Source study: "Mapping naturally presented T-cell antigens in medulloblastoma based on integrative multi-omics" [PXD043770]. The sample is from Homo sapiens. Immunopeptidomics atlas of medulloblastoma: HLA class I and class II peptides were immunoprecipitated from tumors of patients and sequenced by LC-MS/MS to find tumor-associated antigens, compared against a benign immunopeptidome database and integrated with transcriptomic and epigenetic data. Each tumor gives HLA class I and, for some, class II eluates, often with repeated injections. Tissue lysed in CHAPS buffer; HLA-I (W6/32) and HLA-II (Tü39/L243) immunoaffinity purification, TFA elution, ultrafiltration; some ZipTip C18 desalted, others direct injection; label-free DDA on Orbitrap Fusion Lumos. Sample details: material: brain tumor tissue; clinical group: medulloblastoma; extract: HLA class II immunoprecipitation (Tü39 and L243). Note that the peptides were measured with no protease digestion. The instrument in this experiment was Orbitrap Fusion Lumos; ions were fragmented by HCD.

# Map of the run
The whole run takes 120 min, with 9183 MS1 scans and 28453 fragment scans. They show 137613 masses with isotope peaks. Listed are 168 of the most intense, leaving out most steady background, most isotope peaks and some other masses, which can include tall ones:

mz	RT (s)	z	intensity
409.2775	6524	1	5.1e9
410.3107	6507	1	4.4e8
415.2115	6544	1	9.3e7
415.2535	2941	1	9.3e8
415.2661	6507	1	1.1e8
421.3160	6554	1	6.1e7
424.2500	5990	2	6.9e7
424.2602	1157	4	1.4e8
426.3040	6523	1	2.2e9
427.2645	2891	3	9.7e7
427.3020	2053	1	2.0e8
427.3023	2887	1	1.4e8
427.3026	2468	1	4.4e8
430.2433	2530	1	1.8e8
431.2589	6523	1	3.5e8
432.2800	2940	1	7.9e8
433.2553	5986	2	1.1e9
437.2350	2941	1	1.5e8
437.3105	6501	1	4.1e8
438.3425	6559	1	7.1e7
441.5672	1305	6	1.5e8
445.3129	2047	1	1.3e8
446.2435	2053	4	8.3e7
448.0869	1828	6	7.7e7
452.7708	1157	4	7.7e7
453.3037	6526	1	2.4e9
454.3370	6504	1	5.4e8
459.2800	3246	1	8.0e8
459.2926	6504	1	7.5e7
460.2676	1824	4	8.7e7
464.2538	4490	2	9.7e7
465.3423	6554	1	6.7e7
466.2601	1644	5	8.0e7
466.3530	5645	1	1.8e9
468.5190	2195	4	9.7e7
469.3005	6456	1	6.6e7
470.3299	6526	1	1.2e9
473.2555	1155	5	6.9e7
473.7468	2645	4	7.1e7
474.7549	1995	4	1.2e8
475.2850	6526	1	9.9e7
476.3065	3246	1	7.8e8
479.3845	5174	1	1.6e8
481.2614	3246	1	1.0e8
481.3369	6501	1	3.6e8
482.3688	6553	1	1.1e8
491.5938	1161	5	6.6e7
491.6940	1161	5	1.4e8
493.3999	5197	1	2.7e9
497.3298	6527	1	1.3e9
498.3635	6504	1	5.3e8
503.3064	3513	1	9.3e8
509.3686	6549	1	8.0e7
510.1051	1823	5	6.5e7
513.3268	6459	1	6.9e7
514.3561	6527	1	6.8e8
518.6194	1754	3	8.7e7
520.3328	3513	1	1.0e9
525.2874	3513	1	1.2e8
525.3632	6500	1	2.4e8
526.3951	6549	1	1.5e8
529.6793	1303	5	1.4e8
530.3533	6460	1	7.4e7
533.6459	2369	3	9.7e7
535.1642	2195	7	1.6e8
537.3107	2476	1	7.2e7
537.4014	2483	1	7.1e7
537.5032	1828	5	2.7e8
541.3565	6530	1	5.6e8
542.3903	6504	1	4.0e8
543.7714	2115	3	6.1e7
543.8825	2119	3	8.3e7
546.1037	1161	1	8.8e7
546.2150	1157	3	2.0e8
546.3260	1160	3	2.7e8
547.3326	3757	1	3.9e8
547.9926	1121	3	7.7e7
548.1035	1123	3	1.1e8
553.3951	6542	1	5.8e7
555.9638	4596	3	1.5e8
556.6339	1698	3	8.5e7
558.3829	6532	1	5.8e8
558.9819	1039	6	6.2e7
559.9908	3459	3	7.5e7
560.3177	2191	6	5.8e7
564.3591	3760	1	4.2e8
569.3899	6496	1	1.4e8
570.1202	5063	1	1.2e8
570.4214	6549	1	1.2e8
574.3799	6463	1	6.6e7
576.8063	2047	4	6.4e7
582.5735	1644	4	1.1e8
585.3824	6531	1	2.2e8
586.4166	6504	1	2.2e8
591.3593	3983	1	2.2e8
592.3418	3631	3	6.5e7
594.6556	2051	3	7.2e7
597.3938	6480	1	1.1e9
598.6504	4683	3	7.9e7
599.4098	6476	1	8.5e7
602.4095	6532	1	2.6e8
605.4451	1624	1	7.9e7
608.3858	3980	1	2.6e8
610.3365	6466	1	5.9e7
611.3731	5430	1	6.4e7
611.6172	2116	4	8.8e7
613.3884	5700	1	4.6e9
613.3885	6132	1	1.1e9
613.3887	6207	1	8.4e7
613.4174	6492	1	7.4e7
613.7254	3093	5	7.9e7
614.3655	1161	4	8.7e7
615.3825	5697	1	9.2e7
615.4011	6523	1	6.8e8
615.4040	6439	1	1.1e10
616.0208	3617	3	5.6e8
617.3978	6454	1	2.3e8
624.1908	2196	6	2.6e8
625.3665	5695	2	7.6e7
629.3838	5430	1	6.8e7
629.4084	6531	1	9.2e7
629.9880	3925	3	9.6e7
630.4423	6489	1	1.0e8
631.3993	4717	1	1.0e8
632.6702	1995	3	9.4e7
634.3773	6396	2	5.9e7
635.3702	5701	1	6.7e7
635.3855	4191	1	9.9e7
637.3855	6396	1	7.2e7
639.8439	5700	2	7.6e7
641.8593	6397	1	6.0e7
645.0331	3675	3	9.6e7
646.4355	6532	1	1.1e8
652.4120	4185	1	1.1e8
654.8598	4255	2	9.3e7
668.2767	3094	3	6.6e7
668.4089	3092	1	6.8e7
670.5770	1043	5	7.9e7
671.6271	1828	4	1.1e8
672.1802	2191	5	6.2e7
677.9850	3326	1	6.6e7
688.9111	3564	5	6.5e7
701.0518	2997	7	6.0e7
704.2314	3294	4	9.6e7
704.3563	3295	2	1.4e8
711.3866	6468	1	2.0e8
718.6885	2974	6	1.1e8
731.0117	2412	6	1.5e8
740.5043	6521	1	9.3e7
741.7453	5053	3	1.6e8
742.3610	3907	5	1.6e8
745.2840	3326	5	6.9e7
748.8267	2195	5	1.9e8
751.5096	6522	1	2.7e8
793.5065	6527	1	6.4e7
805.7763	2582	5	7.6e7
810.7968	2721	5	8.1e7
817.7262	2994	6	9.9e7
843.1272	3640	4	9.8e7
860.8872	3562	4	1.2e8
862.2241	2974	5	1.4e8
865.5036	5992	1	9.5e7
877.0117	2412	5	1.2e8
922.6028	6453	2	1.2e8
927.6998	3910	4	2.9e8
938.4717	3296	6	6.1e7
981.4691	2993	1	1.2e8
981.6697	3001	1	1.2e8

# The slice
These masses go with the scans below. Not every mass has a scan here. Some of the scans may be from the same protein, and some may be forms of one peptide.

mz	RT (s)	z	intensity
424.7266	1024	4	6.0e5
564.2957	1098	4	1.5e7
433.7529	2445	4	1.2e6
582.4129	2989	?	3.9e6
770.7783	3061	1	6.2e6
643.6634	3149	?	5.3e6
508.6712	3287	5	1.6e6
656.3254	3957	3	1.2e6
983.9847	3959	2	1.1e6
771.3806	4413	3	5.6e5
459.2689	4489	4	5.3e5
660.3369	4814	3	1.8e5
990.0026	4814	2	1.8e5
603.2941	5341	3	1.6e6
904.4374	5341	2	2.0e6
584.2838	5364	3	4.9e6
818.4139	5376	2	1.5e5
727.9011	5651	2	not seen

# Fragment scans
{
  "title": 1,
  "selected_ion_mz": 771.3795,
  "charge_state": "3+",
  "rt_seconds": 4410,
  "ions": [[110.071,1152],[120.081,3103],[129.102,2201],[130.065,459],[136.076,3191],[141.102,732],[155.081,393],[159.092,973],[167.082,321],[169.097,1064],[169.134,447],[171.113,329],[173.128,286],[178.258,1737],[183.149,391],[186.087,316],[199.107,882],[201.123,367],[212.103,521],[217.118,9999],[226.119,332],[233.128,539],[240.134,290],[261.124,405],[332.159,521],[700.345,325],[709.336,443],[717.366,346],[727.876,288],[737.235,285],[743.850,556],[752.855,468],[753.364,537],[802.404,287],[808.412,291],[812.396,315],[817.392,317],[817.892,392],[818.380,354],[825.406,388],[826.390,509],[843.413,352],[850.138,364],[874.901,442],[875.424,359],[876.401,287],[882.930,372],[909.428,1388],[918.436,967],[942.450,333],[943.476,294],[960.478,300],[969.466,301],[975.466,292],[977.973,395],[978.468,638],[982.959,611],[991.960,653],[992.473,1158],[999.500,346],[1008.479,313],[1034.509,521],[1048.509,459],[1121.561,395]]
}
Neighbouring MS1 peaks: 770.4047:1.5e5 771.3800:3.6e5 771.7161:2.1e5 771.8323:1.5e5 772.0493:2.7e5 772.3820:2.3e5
Putative IDs:
* APYPTSQMVSSDRSQLSFLPT (prob. 0.99)
Peak annotations: {"imm(F)": 120.081, "imm(Y)": 136.076, "a_2": 141.102, "b_2": 169.097, "internal LS-CO": 173.128, "y_2-H2O": 199.107, "internal LS": 201.123, "y_2": 217.118, "internal PY-CO": 233.128, "internal PY": 261.124, "b_3": 332.159, "b_15^2+": 818.380, "b_16^2+": 874.901, "b_8": 876.401, "y_16-H2O^2+": 882.930, "b_17-H2O^2+": 909.428, "b_17^2+": 918.436, "y_17^2+": 942.450, "b_9": 975.466, "b_18-H2O^2+": 982.959, "b_18^2+": 991.960, "b_19^2+": 1048.509}

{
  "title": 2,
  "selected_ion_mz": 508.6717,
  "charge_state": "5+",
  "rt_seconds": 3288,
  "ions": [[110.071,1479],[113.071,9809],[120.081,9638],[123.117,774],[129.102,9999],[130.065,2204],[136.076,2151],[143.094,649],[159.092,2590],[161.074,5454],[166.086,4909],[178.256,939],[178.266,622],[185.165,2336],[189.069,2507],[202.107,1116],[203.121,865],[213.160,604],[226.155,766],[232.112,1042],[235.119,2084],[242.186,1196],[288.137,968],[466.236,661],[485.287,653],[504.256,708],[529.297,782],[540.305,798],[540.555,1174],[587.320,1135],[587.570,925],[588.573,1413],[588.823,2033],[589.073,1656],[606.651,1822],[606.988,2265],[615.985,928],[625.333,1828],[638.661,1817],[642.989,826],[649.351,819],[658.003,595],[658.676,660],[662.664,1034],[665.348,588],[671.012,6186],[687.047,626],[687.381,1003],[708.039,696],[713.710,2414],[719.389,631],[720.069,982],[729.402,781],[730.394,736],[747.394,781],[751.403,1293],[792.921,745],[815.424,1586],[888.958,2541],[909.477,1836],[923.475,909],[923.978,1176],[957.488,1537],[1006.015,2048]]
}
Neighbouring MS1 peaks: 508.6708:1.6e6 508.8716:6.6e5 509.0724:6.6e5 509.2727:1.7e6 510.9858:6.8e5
Putative IDs:
* GMVLKPHFHKDWQRRVATWF (prob. 0.90)
Peak annotations: {"imm(H)": 110.071, "imm(F)": 120.081, "imm(W)": 159.092, "a_2": 161.074, "y_1": 166.086, "internal VL-CO": 185.165, "b_2": 189.069, "internal VL": 213.160, "internal KP": 226.155, "internal PH": 235.119, "internal LK": 242.186, "b_3": 288.137, "y_9^2+": 625.333, "y_14^3+": 638.661, "y_15^3+": 671.012, "y_16^3+": 713.710, "y_17^3+": 751.403, "y_12^2+": 815.424, "y_13^2+": 888.958, "y_14^2+": 957.488, "y_15^2+": 1006.015}

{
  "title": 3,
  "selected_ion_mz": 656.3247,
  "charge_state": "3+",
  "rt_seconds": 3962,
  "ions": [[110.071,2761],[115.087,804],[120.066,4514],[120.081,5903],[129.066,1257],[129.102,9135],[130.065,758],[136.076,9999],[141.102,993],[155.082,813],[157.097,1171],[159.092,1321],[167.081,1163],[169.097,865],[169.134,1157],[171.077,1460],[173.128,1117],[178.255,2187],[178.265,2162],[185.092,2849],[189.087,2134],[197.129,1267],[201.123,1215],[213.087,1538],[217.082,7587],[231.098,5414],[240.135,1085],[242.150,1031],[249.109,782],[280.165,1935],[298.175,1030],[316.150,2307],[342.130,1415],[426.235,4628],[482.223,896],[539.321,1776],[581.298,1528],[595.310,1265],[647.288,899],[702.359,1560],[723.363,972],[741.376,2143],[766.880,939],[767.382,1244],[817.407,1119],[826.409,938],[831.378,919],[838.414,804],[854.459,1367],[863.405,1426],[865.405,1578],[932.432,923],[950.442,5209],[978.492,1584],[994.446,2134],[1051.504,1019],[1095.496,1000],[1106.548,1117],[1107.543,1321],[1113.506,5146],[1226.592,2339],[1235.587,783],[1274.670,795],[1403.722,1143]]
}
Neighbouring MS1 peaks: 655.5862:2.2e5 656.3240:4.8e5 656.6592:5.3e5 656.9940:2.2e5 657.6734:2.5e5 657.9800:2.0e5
Putative IDs:
* TDVPSIQIYSSRELEET (prob. 0.99)
Peak annotations: {"y_1": 120.066, "imm(Y)": 136.076, "internal PS-CO": 157.097, "internal PS-H2O": 167.081, "internal VP-CO": 169.134, "internal SI-CO": 173.128, "internal PS": 185.092, "a_2": 189.087, "internal VP": 197.129, "internal SI": 201.123, "b_2": 217.082, "y_2-H2O": 231.098, "internal IQ": 242.150, "y_2": 249.109, "internal PSI-H2O": 280.165, "internal PSI": 298.175, "b_3": 316.150, "internal PSIQ": 426.235, "b_5-H2O": 482.223, "internal PSIQI": 539.321, "b_6-H2O": 595.310, "b_7-H2O": 723.363, "b_7": 741.376, "y_14-H2O^2+": 817.407, "y_14^2+": 826.409, "b_8": 854.459, "y_7": 863.405, "y_8-H2O": 932.432, "y_8": 950.442, "y_9-H2O": 1095.496, "y_9": 1113.506, "y_10": 1226.592}

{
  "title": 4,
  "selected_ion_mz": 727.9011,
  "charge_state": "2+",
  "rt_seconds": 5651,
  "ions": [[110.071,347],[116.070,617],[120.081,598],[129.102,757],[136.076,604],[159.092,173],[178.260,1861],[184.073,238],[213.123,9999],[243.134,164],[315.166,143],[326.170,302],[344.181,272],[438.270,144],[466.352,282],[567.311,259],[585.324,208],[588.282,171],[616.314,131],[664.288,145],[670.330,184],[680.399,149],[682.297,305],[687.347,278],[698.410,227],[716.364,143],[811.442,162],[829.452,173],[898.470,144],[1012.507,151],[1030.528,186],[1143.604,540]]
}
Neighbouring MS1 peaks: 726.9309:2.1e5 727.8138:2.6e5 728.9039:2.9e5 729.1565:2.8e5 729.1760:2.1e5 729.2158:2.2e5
Putative IDs:
* IETIVAAMSNLVPP (prob. 0.99)
Peak annotations: {"y_1": 116.070, "y_2": 213.123, "b_2": 243.134, "internal SNL": 315.166, "b_3-H2O": 326.170, "b_3": 344.181, "b_7-H2O": 680.399, "b_7": 698.410, "b_8-H2O": 811.442, "b_8": 829.452, "b_9-H2O": 898.470, "b_10-H2O": 1012.507, "b_10": 1030.528, "b_11": 1143.604}

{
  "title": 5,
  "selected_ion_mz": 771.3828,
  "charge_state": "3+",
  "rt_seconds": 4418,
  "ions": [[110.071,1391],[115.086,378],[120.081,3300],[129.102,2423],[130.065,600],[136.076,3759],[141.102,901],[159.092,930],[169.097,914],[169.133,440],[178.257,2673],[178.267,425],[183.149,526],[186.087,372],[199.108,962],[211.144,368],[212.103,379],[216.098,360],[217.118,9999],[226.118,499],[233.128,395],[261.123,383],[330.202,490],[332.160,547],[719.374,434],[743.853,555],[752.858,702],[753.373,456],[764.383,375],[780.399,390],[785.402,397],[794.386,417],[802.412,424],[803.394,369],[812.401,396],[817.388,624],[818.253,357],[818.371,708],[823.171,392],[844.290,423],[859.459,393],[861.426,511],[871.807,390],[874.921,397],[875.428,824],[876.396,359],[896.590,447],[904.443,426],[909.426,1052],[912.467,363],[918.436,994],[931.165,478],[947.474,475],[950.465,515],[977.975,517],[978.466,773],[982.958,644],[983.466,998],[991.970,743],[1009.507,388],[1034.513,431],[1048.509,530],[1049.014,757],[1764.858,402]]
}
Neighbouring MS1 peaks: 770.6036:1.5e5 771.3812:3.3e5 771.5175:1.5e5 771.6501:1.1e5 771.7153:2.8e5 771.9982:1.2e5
Same precursor as scan 1 and at about the same time. The peaks in common include scan 1's b_3, b_8, b_15^2+, b_16^2+, b_17^2+, b_18^2+, b_19^2+ and y_2.
Putative IDs:
* APYPTSQMVSSDRSQLSFLPT (prob. 0.90)
Peak annotations: {"imm(F)": 120.081, "imm(Y)": 136.076, "a_2": 141.102, "b_2": 169.097, "internal LP-CO": 183.149, "y_2-H2O": 199.108, "internal LP": 211.144, "internal SQ": 216.098, "y_2": 217.118, "internal PY-CO": 233.128, "internal PY": 261.123, "y_3": 330.202, "b_3": 332.160, "b_15^2+": 818.371, "b_16^2+": 874.921, "b_16^2+ isotope": 875.428, "b_8": 876.396, "b_17-H2O^2+": 909.426, "b_17^2+": 918.436, "b_18-H2O^2+": 982.958, "b_18-H2O^2+ isotope": 983.466, "b_18^2+": 991.970, "b_19^2+": 1048.509, "b_19^2+ isotope": 1049.014, "y_16-H2O": 1764.858}

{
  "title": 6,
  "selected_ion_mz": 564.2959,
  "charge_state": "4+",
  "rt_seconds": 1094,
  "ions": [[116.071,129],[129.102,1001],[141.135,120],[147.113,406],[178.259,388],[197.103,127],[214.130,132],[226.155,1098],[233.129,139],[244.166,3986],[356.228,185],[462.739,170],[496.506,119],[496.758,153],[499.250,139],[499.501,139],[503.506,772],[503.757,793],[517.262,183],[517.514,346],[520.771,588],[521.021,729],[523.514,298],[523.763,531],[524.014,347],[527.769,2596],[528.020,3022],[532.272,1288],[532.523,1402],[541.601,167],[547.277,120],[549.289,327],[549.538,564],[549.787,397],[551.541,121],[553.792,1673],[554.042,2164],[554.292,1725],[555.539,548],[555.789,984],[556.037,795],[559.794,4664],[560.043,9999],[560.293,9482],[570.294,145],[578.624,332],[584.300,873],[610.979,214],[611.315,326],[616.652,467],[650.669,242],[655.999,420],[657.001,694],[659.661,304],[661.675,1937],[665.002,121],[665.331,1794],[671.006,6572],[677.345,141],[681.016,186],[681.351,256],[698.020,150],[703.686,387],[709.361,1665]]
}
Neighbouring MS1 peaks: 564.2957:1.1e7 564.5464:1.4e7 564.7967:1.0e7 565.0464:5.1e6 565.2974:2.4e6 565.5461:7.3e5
Putative IDs: unidentified

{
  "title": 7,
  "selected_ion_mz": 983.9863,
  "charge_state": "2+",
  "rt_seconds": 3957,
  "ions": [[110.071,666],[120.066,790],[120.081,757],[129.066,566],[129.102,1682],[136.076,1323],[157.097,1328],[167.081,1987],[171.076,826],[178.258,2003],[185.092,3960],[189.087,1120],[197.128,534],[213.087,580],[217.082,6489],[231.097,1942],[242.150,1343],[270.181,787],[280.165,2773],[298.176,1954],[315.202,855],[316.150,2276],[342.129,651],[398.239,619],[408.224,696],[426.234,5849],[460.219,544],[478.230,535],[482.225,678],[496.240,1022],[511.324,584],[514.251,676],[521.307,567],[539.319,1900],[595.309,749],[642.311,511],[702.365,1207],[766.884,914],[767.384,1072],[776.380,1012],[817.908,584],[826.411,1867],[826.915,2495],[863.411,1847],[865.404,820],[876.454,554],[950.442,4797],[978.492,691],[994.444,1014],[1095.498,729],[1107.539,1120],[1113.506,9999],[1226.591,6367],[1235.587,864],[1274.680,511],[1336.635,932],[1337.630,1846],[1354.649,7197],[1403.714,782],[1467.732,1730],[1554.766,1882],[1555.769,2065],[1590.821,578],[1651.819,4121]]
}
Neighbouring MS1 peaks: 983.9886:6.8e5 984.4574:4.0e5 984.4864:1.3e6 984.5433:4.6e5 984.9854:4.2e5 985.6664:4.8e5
Same neutral mass as scan 3, in a different charge state and at about the same time. Recurring here: that scan's b_2, b_3, y_1, y_7, y_8, y_9, y_10 and y_14^2+.
Putative IDs:
* TDVPSIQIYSSRELEET (prob. 0.99)
Peak annotations: {"y_1": 120.066, "imm(Y)": 136.076, "internal PS-CO": 157.097, "internal PS-H2O": 167.081, "internal PS": 185.092, "a_2": 189.087, "internal VP": 197.128, "b_2": 217.082, "y_2-H2O": 231.097, "internal IQ": 242.150, "internal PSI-H2O": 280.165, "internal PSI": 298.176, "b_3": 316.150, "internal PSIQ": 426.234, "internal SSRE": 460.219, "b_5-H2O": 482.225, "internal PSIQI": 539.319, "b_6-H2O": 595.309, "y_6": 776.380, "y_14^2+": 826.411, "y_14^2+ isotope": 826.915, "y_7": 863.411, "y_8": 950.442, "y_9-H2O": 1095.498, "y_9": 1113.506, "y_10": 1226.591, "y_11-H2O": 1336.635, "y_11-NH3": 1337.630, "y_11": 1354.649, "y_12": 1467.732, "y_13": 1554.766, "y_13 isotope": 1555.769, "y_14": 1651.819}

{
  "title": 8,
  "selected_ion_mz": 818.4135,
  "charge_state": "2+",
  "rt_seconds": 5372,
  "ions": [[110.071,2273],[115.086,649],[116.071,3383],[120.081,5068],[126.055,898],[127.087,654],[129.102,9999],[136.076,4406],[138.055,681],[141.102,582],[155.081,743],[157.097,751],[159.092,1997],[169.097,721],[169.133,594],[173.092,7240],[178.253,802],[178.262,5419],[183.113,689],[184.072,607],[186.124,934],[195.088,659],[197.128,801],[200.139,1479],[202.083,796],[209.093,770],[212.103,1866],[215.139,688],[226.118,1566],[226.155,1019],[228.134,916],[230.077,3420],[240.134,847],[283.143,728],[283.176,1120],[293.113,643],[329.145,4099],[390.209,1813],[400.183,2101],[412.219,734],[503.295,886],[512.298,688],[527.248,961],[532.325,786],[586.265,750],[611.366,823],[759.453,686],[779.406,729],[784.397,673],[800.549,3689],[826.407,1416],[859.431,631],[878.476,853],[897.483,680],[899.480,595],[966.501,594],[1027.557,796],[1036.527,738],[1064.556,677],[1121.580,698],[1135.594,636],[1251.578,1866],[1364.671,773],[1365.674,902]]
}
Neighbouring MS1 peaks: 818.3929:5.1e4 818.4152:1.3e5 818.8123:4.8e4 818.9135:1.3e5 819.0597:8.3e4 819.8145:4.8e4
Putative IDs:
* NDVAWNFEKFLVGP (prob. 0.99)
Peak annotations: {"y_1": 116.071, "imm(F)": 120.081, "y_2-H2O": 155.081, "imm(W)": 159.092, "y_2": 173.092, "a_2": 202.083, "b_2": 230.077, "b_3": 329.145, "b_4": 400.183, "b_5": 586.265, "b_10": 1251.578, "b_11": 1364.671, "b_11 isotope": 1365.674}

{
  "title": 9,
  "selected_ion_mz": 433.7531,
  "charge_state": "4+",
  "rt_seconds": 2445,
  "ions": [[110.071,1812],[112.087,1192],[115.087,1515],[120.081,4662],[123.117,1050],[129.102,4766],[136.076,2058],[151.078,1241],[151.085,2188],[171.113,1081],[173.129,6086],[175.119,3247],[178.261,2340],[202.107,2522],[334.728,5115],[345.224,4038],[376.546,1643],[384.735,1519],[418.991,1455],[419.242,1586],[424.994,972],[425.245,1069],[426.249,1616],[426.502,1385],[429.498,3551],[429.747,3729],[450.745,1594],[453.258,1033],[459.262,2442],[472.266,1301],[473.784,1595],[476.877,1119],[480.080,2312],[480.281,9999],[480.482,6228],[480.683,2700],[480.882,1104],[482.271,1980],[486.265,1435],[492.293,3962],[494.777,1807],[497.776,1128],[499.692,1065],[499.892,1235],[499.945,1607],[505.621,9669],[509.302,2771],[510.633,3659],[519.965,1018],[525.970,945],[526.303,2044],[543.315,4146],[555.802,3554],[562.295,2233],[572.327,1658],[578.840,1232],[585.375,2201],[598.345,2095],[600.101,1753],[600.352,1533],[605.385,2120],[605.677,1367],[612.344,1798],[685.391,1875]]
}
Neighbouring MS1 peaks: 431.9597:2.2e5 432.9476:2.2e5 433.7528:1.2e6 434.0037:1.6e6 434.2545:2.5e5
Putative IDs:
* SLRMARANARLFGIR (prob. 0.99)
Peak annotations: {"imm(R-NH3)": 112.087, "imm(F)": 120.081, "a_2": 173.129, "y_1": 175.119, "y_3": 345.224, "b_10^3+": 376.546, "precursor-NH3^4+": 429.498, "precursor-NH3^4+ isotope": 429.747, "b_8^2+": 450.745, "y_12^3+": 459.262, "y_8^2+": 473.784, "b_13^3+": 482.271, "b_9^2+": 486.265, "y_4": 492.293, "y_9^2+": 509.302, "b_14^3+": 519.965, "b_10-NH3^2+": 555.802, "y_10-NH3^2+": 578.840, "b_11-NH3^2+": 612.344, "b_12-H2O^2+": 685.391}

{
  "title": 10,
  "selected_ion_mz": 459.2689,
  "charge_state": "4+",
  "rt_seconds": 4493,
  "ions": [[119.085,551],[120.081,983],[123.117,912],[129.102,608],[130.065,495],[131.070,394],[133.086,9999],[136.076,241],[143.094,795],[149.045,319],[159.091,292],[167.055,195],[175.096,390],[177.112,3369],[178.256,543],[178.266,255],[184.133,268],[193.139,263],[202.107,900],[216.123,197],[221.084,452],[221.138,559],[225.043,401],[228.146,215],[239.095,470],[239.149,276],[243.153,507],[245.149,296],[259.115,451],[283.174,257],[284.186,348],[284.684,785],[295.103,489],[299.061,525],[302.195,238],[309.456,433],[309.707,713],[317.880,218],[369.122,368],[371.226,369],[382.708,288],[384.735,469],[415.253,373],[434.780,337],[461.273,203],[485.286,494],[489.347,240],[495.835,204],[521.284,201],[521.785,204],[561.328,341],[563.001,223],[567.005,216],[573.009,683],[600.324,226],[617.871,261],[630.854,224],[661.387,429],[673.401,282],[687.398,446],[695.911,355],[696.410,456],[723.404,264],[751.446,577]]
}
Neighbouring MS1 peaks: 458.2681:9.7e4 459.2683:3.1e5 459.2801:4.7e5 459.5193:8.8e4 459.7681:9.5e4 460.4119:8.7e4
Putative IDs:
* ARVWSLMRFLIKGSVA (prob. 0.90)
Peak annotations: {"imm(F)": 120.081, "imm(W)": 159.091, "b_2": 228.146, "y_5": 461.273, "y_10^2+": 561.328, "b_5": 600.324, "y_11^2+": 617.871, "b_10^2+": 630.854, "y_12^2+": 661.387, "b_11^2+": 687.398, "b_12^2+": 751.446}

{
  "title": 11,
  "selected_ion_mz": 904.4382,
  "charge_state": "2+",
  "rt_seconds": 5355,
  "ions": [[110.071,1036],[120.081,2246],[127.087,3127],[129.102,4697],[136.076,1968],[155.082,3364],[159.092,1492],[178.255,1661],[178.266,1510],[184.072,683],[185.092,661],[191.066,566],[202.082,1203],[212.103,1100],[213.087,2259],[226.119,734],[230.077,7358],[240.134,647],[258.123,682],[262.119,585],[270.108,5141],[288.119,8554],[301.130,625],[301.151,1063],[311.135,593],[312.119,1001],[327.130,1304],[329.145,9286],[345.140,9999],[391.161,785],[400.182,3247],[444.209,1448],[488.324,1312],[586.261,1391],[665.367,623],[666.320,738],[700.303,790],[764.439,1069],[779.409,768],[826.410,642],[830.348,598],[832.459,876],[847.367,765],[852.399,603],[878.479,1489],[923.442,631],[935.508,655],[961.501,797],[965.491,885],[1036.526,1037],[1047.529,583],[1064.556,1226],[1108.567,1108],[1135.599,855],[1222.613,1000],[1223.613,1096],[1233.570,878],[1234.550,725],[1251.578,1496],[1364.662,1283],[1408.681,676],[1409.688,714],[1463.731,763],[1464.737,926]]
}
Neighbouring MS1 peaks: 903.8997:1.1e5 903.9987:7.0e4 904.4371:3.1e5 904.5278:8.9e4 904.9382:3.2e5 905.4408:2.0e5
Compared with scan 8, the neutral mass is about 172.05 Da heavier. Shared peaks include that scan's b_2, b_3, b_4, b_5, b_10 and b_11. Moved by the same mass: that scan's y_1 to 288.119 (y_3 here), y_2 to 345.140 (y_4 here).
Putative IDs:
* NDVAWNFEKFLVGPDG (prob. 0.99)
Peak annotations: {"imm(F)": 120.081, "internal GP-CO": 127.087, "internal GP": 155.082, "imm(W)": 159.092, "internal PD-CO": 185.092, "y_2": 191.066, "a_2": 202.082, "internal PD": 213.087, "b_2": 230.077, "internal AW": 258.123, "internal NF": 262.119, "y_3-H2O": 270.108, "y_3": 288.119, "internal WN": 301.130, "a_3": 301.151, "b_3-H2O": 311.135, "b_3-NH3": 312.119, "y_4-H2O": 327.130, "b_3": 329.145, "y_4": 345.140, "internal NFE": 391.161, "b_4": 400.182, "y_5": 444.209, "internal KFLV": 488.324, "b_5": 586.261, "b_6": 700.303, "b_7-NH3": 830.348, "y_8": 832.459, "b_7": 847.367, "y_9": 961.501, "y_10": 1108.567, "y_11": 1222.613, "y_11 isotope": 1223.613, "b_10-H2O": 1233.570, "b_10-NH3": 1234.550, "b_10": 1251.578, "b_11": 1364.662, "y_12": 1408.681, "y_12 isotope": 1409.688, "b_12": 1463.731, "b_12 isotope": 1464.737}

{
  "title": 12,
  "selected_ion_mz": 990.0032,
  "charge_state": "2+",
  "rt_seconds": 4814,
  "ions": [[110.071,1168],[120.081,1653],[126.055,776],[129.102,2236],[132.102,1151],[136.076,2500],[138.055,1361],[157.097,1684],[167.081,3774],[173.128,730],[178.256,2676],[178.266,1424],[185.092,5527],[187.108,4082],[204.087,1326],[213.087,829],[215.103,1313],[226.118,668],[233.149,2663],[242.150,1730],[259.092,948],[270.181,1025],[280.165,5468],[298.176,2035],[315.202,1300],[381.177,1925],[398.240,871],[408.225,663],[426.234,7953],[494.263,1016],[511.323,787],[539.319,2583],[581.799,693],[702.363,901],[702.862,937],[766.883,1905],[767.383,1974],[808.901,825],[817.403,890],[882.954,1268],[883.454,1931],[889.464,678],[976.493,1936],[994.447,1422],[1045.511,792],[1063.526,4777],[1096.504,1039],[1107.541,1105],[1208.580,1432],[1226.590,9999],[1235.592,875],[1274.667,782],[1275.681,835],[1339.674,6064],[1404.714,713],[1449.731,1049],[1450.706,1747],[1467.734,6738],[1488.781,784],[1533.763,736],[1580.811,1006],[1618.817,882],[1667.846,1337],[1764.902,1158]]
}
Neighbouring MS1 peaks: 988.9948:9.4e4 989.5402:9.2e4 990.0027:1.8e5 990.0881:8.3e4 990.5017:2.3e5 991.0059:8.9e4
Putative IDs:
* DVPSIQIYSSRELEETL (prob. 0.99)
Peak annotations: {"y_1": 132.102, "imm(Y)": 136.076, "internal PS-CO": 157.097, "internal PS-H2O": 167.081, "internal PS": 185.092, "a_2": 187.108, "b_2": 215.103, "y_2": 233.149, "internal IQ": 242.150, "internal EE": 259.092, "internal PSI-H2O": 280.165, "internal PSI": 298.176, "b_4-H2O": 381.177, "internal PSIQ": 426.234, "b_5-H2O": 494.263, "internal PSIQI": 539.319, "y_15^2+": 882.954, "y_15^2+ isotope": 883.454, "y_7": 889.464, "y_8": 976.493, "y_9-H2O": 1045.511, "y_9": 1063.526, "y_10-H2O": 1208.580, "y_10": 1226.590, "y_11": 1339.674, "y_12-H2O": 1449.731, "y_12-NH3": 1450.706, "y_12": 1467.734, "b_13": 1488.781, "y_13": 1580.811, "y_14": 1667.846, "y_15": 1764.902}

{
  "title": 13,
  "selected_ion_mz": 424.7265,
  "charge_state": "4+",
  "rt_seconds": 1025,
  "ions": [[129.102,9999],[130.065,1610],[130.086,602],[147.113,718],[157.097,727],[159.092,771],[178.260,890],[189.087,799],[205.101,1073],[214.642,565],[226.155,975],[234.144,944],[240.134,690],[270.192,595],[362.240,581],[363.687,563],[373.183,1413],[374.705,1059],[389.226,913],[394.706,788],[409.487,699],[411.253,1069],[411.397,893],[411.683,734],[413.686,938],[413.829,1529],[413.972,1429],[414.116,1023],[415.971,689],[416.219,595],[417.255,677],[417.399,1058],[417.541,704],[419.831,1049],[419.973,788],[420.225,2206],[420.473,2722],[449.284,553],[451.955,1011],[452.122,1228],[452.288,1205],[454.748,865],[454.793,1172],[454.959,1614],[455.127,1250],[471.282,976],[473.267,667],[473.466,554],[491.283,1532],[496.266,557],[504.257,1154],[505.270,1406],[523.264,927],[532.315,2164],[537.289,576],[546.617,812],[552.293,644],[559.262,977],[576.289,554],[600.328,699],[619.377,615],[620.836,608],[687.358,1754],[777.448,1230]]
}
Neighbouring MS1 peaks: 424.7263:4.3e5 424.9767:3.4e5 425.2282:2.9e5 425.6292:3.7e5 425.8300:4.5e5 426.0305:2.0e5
Putative IDs:
* SERWKTMSAKEKSK (prob. 0.99)
Peak annotations: {"y_1-H2O": 129.102, "y_1-NH3": 130.086, "y_1": 147.113, "imm(W)": 159.092, "a_2": 189.087, "y_2": 234.144, "y_3": 362.240, "b_3": 373.183, "y_7^2+": 389.226, "b_6^2+": 394.706, "precursor-H2O^4+": 420.225, "precursor-NH3^4+": 420.473, "y_8^2+": 454.748, "internal RWK": 471.282, "y_4-H2O": 473.267, "y_4": 491.283, "y_9-H2O^2+": 496.266, "y_9^2+": 505.270, "b_4": 559.262, "internal ERWK": 600.328, "y_5": 619.377, "b_5": 687.358, "y_7": 777.448}

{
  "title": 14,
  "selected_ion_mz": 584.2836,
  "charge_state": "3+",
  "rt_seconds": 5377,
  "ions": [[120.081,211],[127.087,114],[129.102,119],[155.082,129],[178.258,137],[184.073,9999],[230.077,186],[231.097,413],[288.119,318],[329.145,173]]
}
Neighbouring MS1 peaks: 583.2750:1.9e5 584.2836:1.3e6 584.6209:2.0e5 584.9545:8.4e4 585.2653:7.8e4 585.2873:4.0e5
Putative IDs:
* NDVAWNFEKFLVGPD (prob. 0.90)
Peak annotations: {"imm(F)": 120.081, "b_2": 230.077, "y_2": 231.097, "y_3": 288.119, "b_3": 329.145}

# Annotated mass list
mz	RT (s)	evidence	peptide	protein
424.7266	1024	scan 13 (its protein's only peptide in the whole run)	SERWKTMSAKEKSK	HMGB2 (rests on one peptide)
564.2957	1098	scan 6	unknown	-
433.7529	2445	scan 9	SLRMARANARLFGIR	RPL13
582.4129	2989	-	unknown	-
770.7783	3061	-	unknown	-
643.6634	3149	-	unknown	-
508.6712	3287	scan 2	GMVLKPHFHKDWQRRVATWF	RPL13
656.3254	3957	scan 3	TDVPSIQIYSSRELEET	CLASP2
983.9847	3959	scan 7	TDVPSIQIYSSRELEET	CLASP2
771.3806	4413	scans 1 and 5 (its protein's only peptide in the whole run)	APYPTSQMVSSDRSQLSFLPT	CRTC3 (rests on one peptide)
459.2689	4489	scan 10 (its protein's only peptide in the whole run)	ARVWSLMRFLIKGSVA	MICOS13 (rests on one peptide)
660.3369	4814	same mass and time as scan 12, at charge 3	DVPSIQIYSSRELEETL	CLASP2
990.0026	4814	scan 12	DVPSIQIYSSRELEETL	CLASP2
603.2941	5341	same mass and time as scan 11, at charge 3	NDVAWNFEKFLVGPDG	GPX1
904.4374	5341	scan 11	NDVAWNFEKFLVGPDG	GPX1
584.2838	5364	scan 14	NDVAWNFEKFLVGPD	GPX1
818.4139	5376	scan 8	NDVAWNFEKFLVGP	GPX1
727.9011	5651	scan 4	IETIVAAMSNLVPP	GNAS

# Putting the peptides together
- Scans 2 and 9: 2 peptides of Large ribosomal subunit protein eL13 (RPL13, P26373). These scans cover residues 7-26 and 181-195 of its 211 residues.
- Scans 3, 7 and 12: 2 peptides of CLIP-associating protein 2 (CLASP2, O75122). These scans cover residues 75-92 of its 1294 residues.
- Scans 8, 11 and 14: 3 peptides of Glutathione peroxidase 1 (GPX1, P07203). These scans cover residues 158-173 of its 203 residues.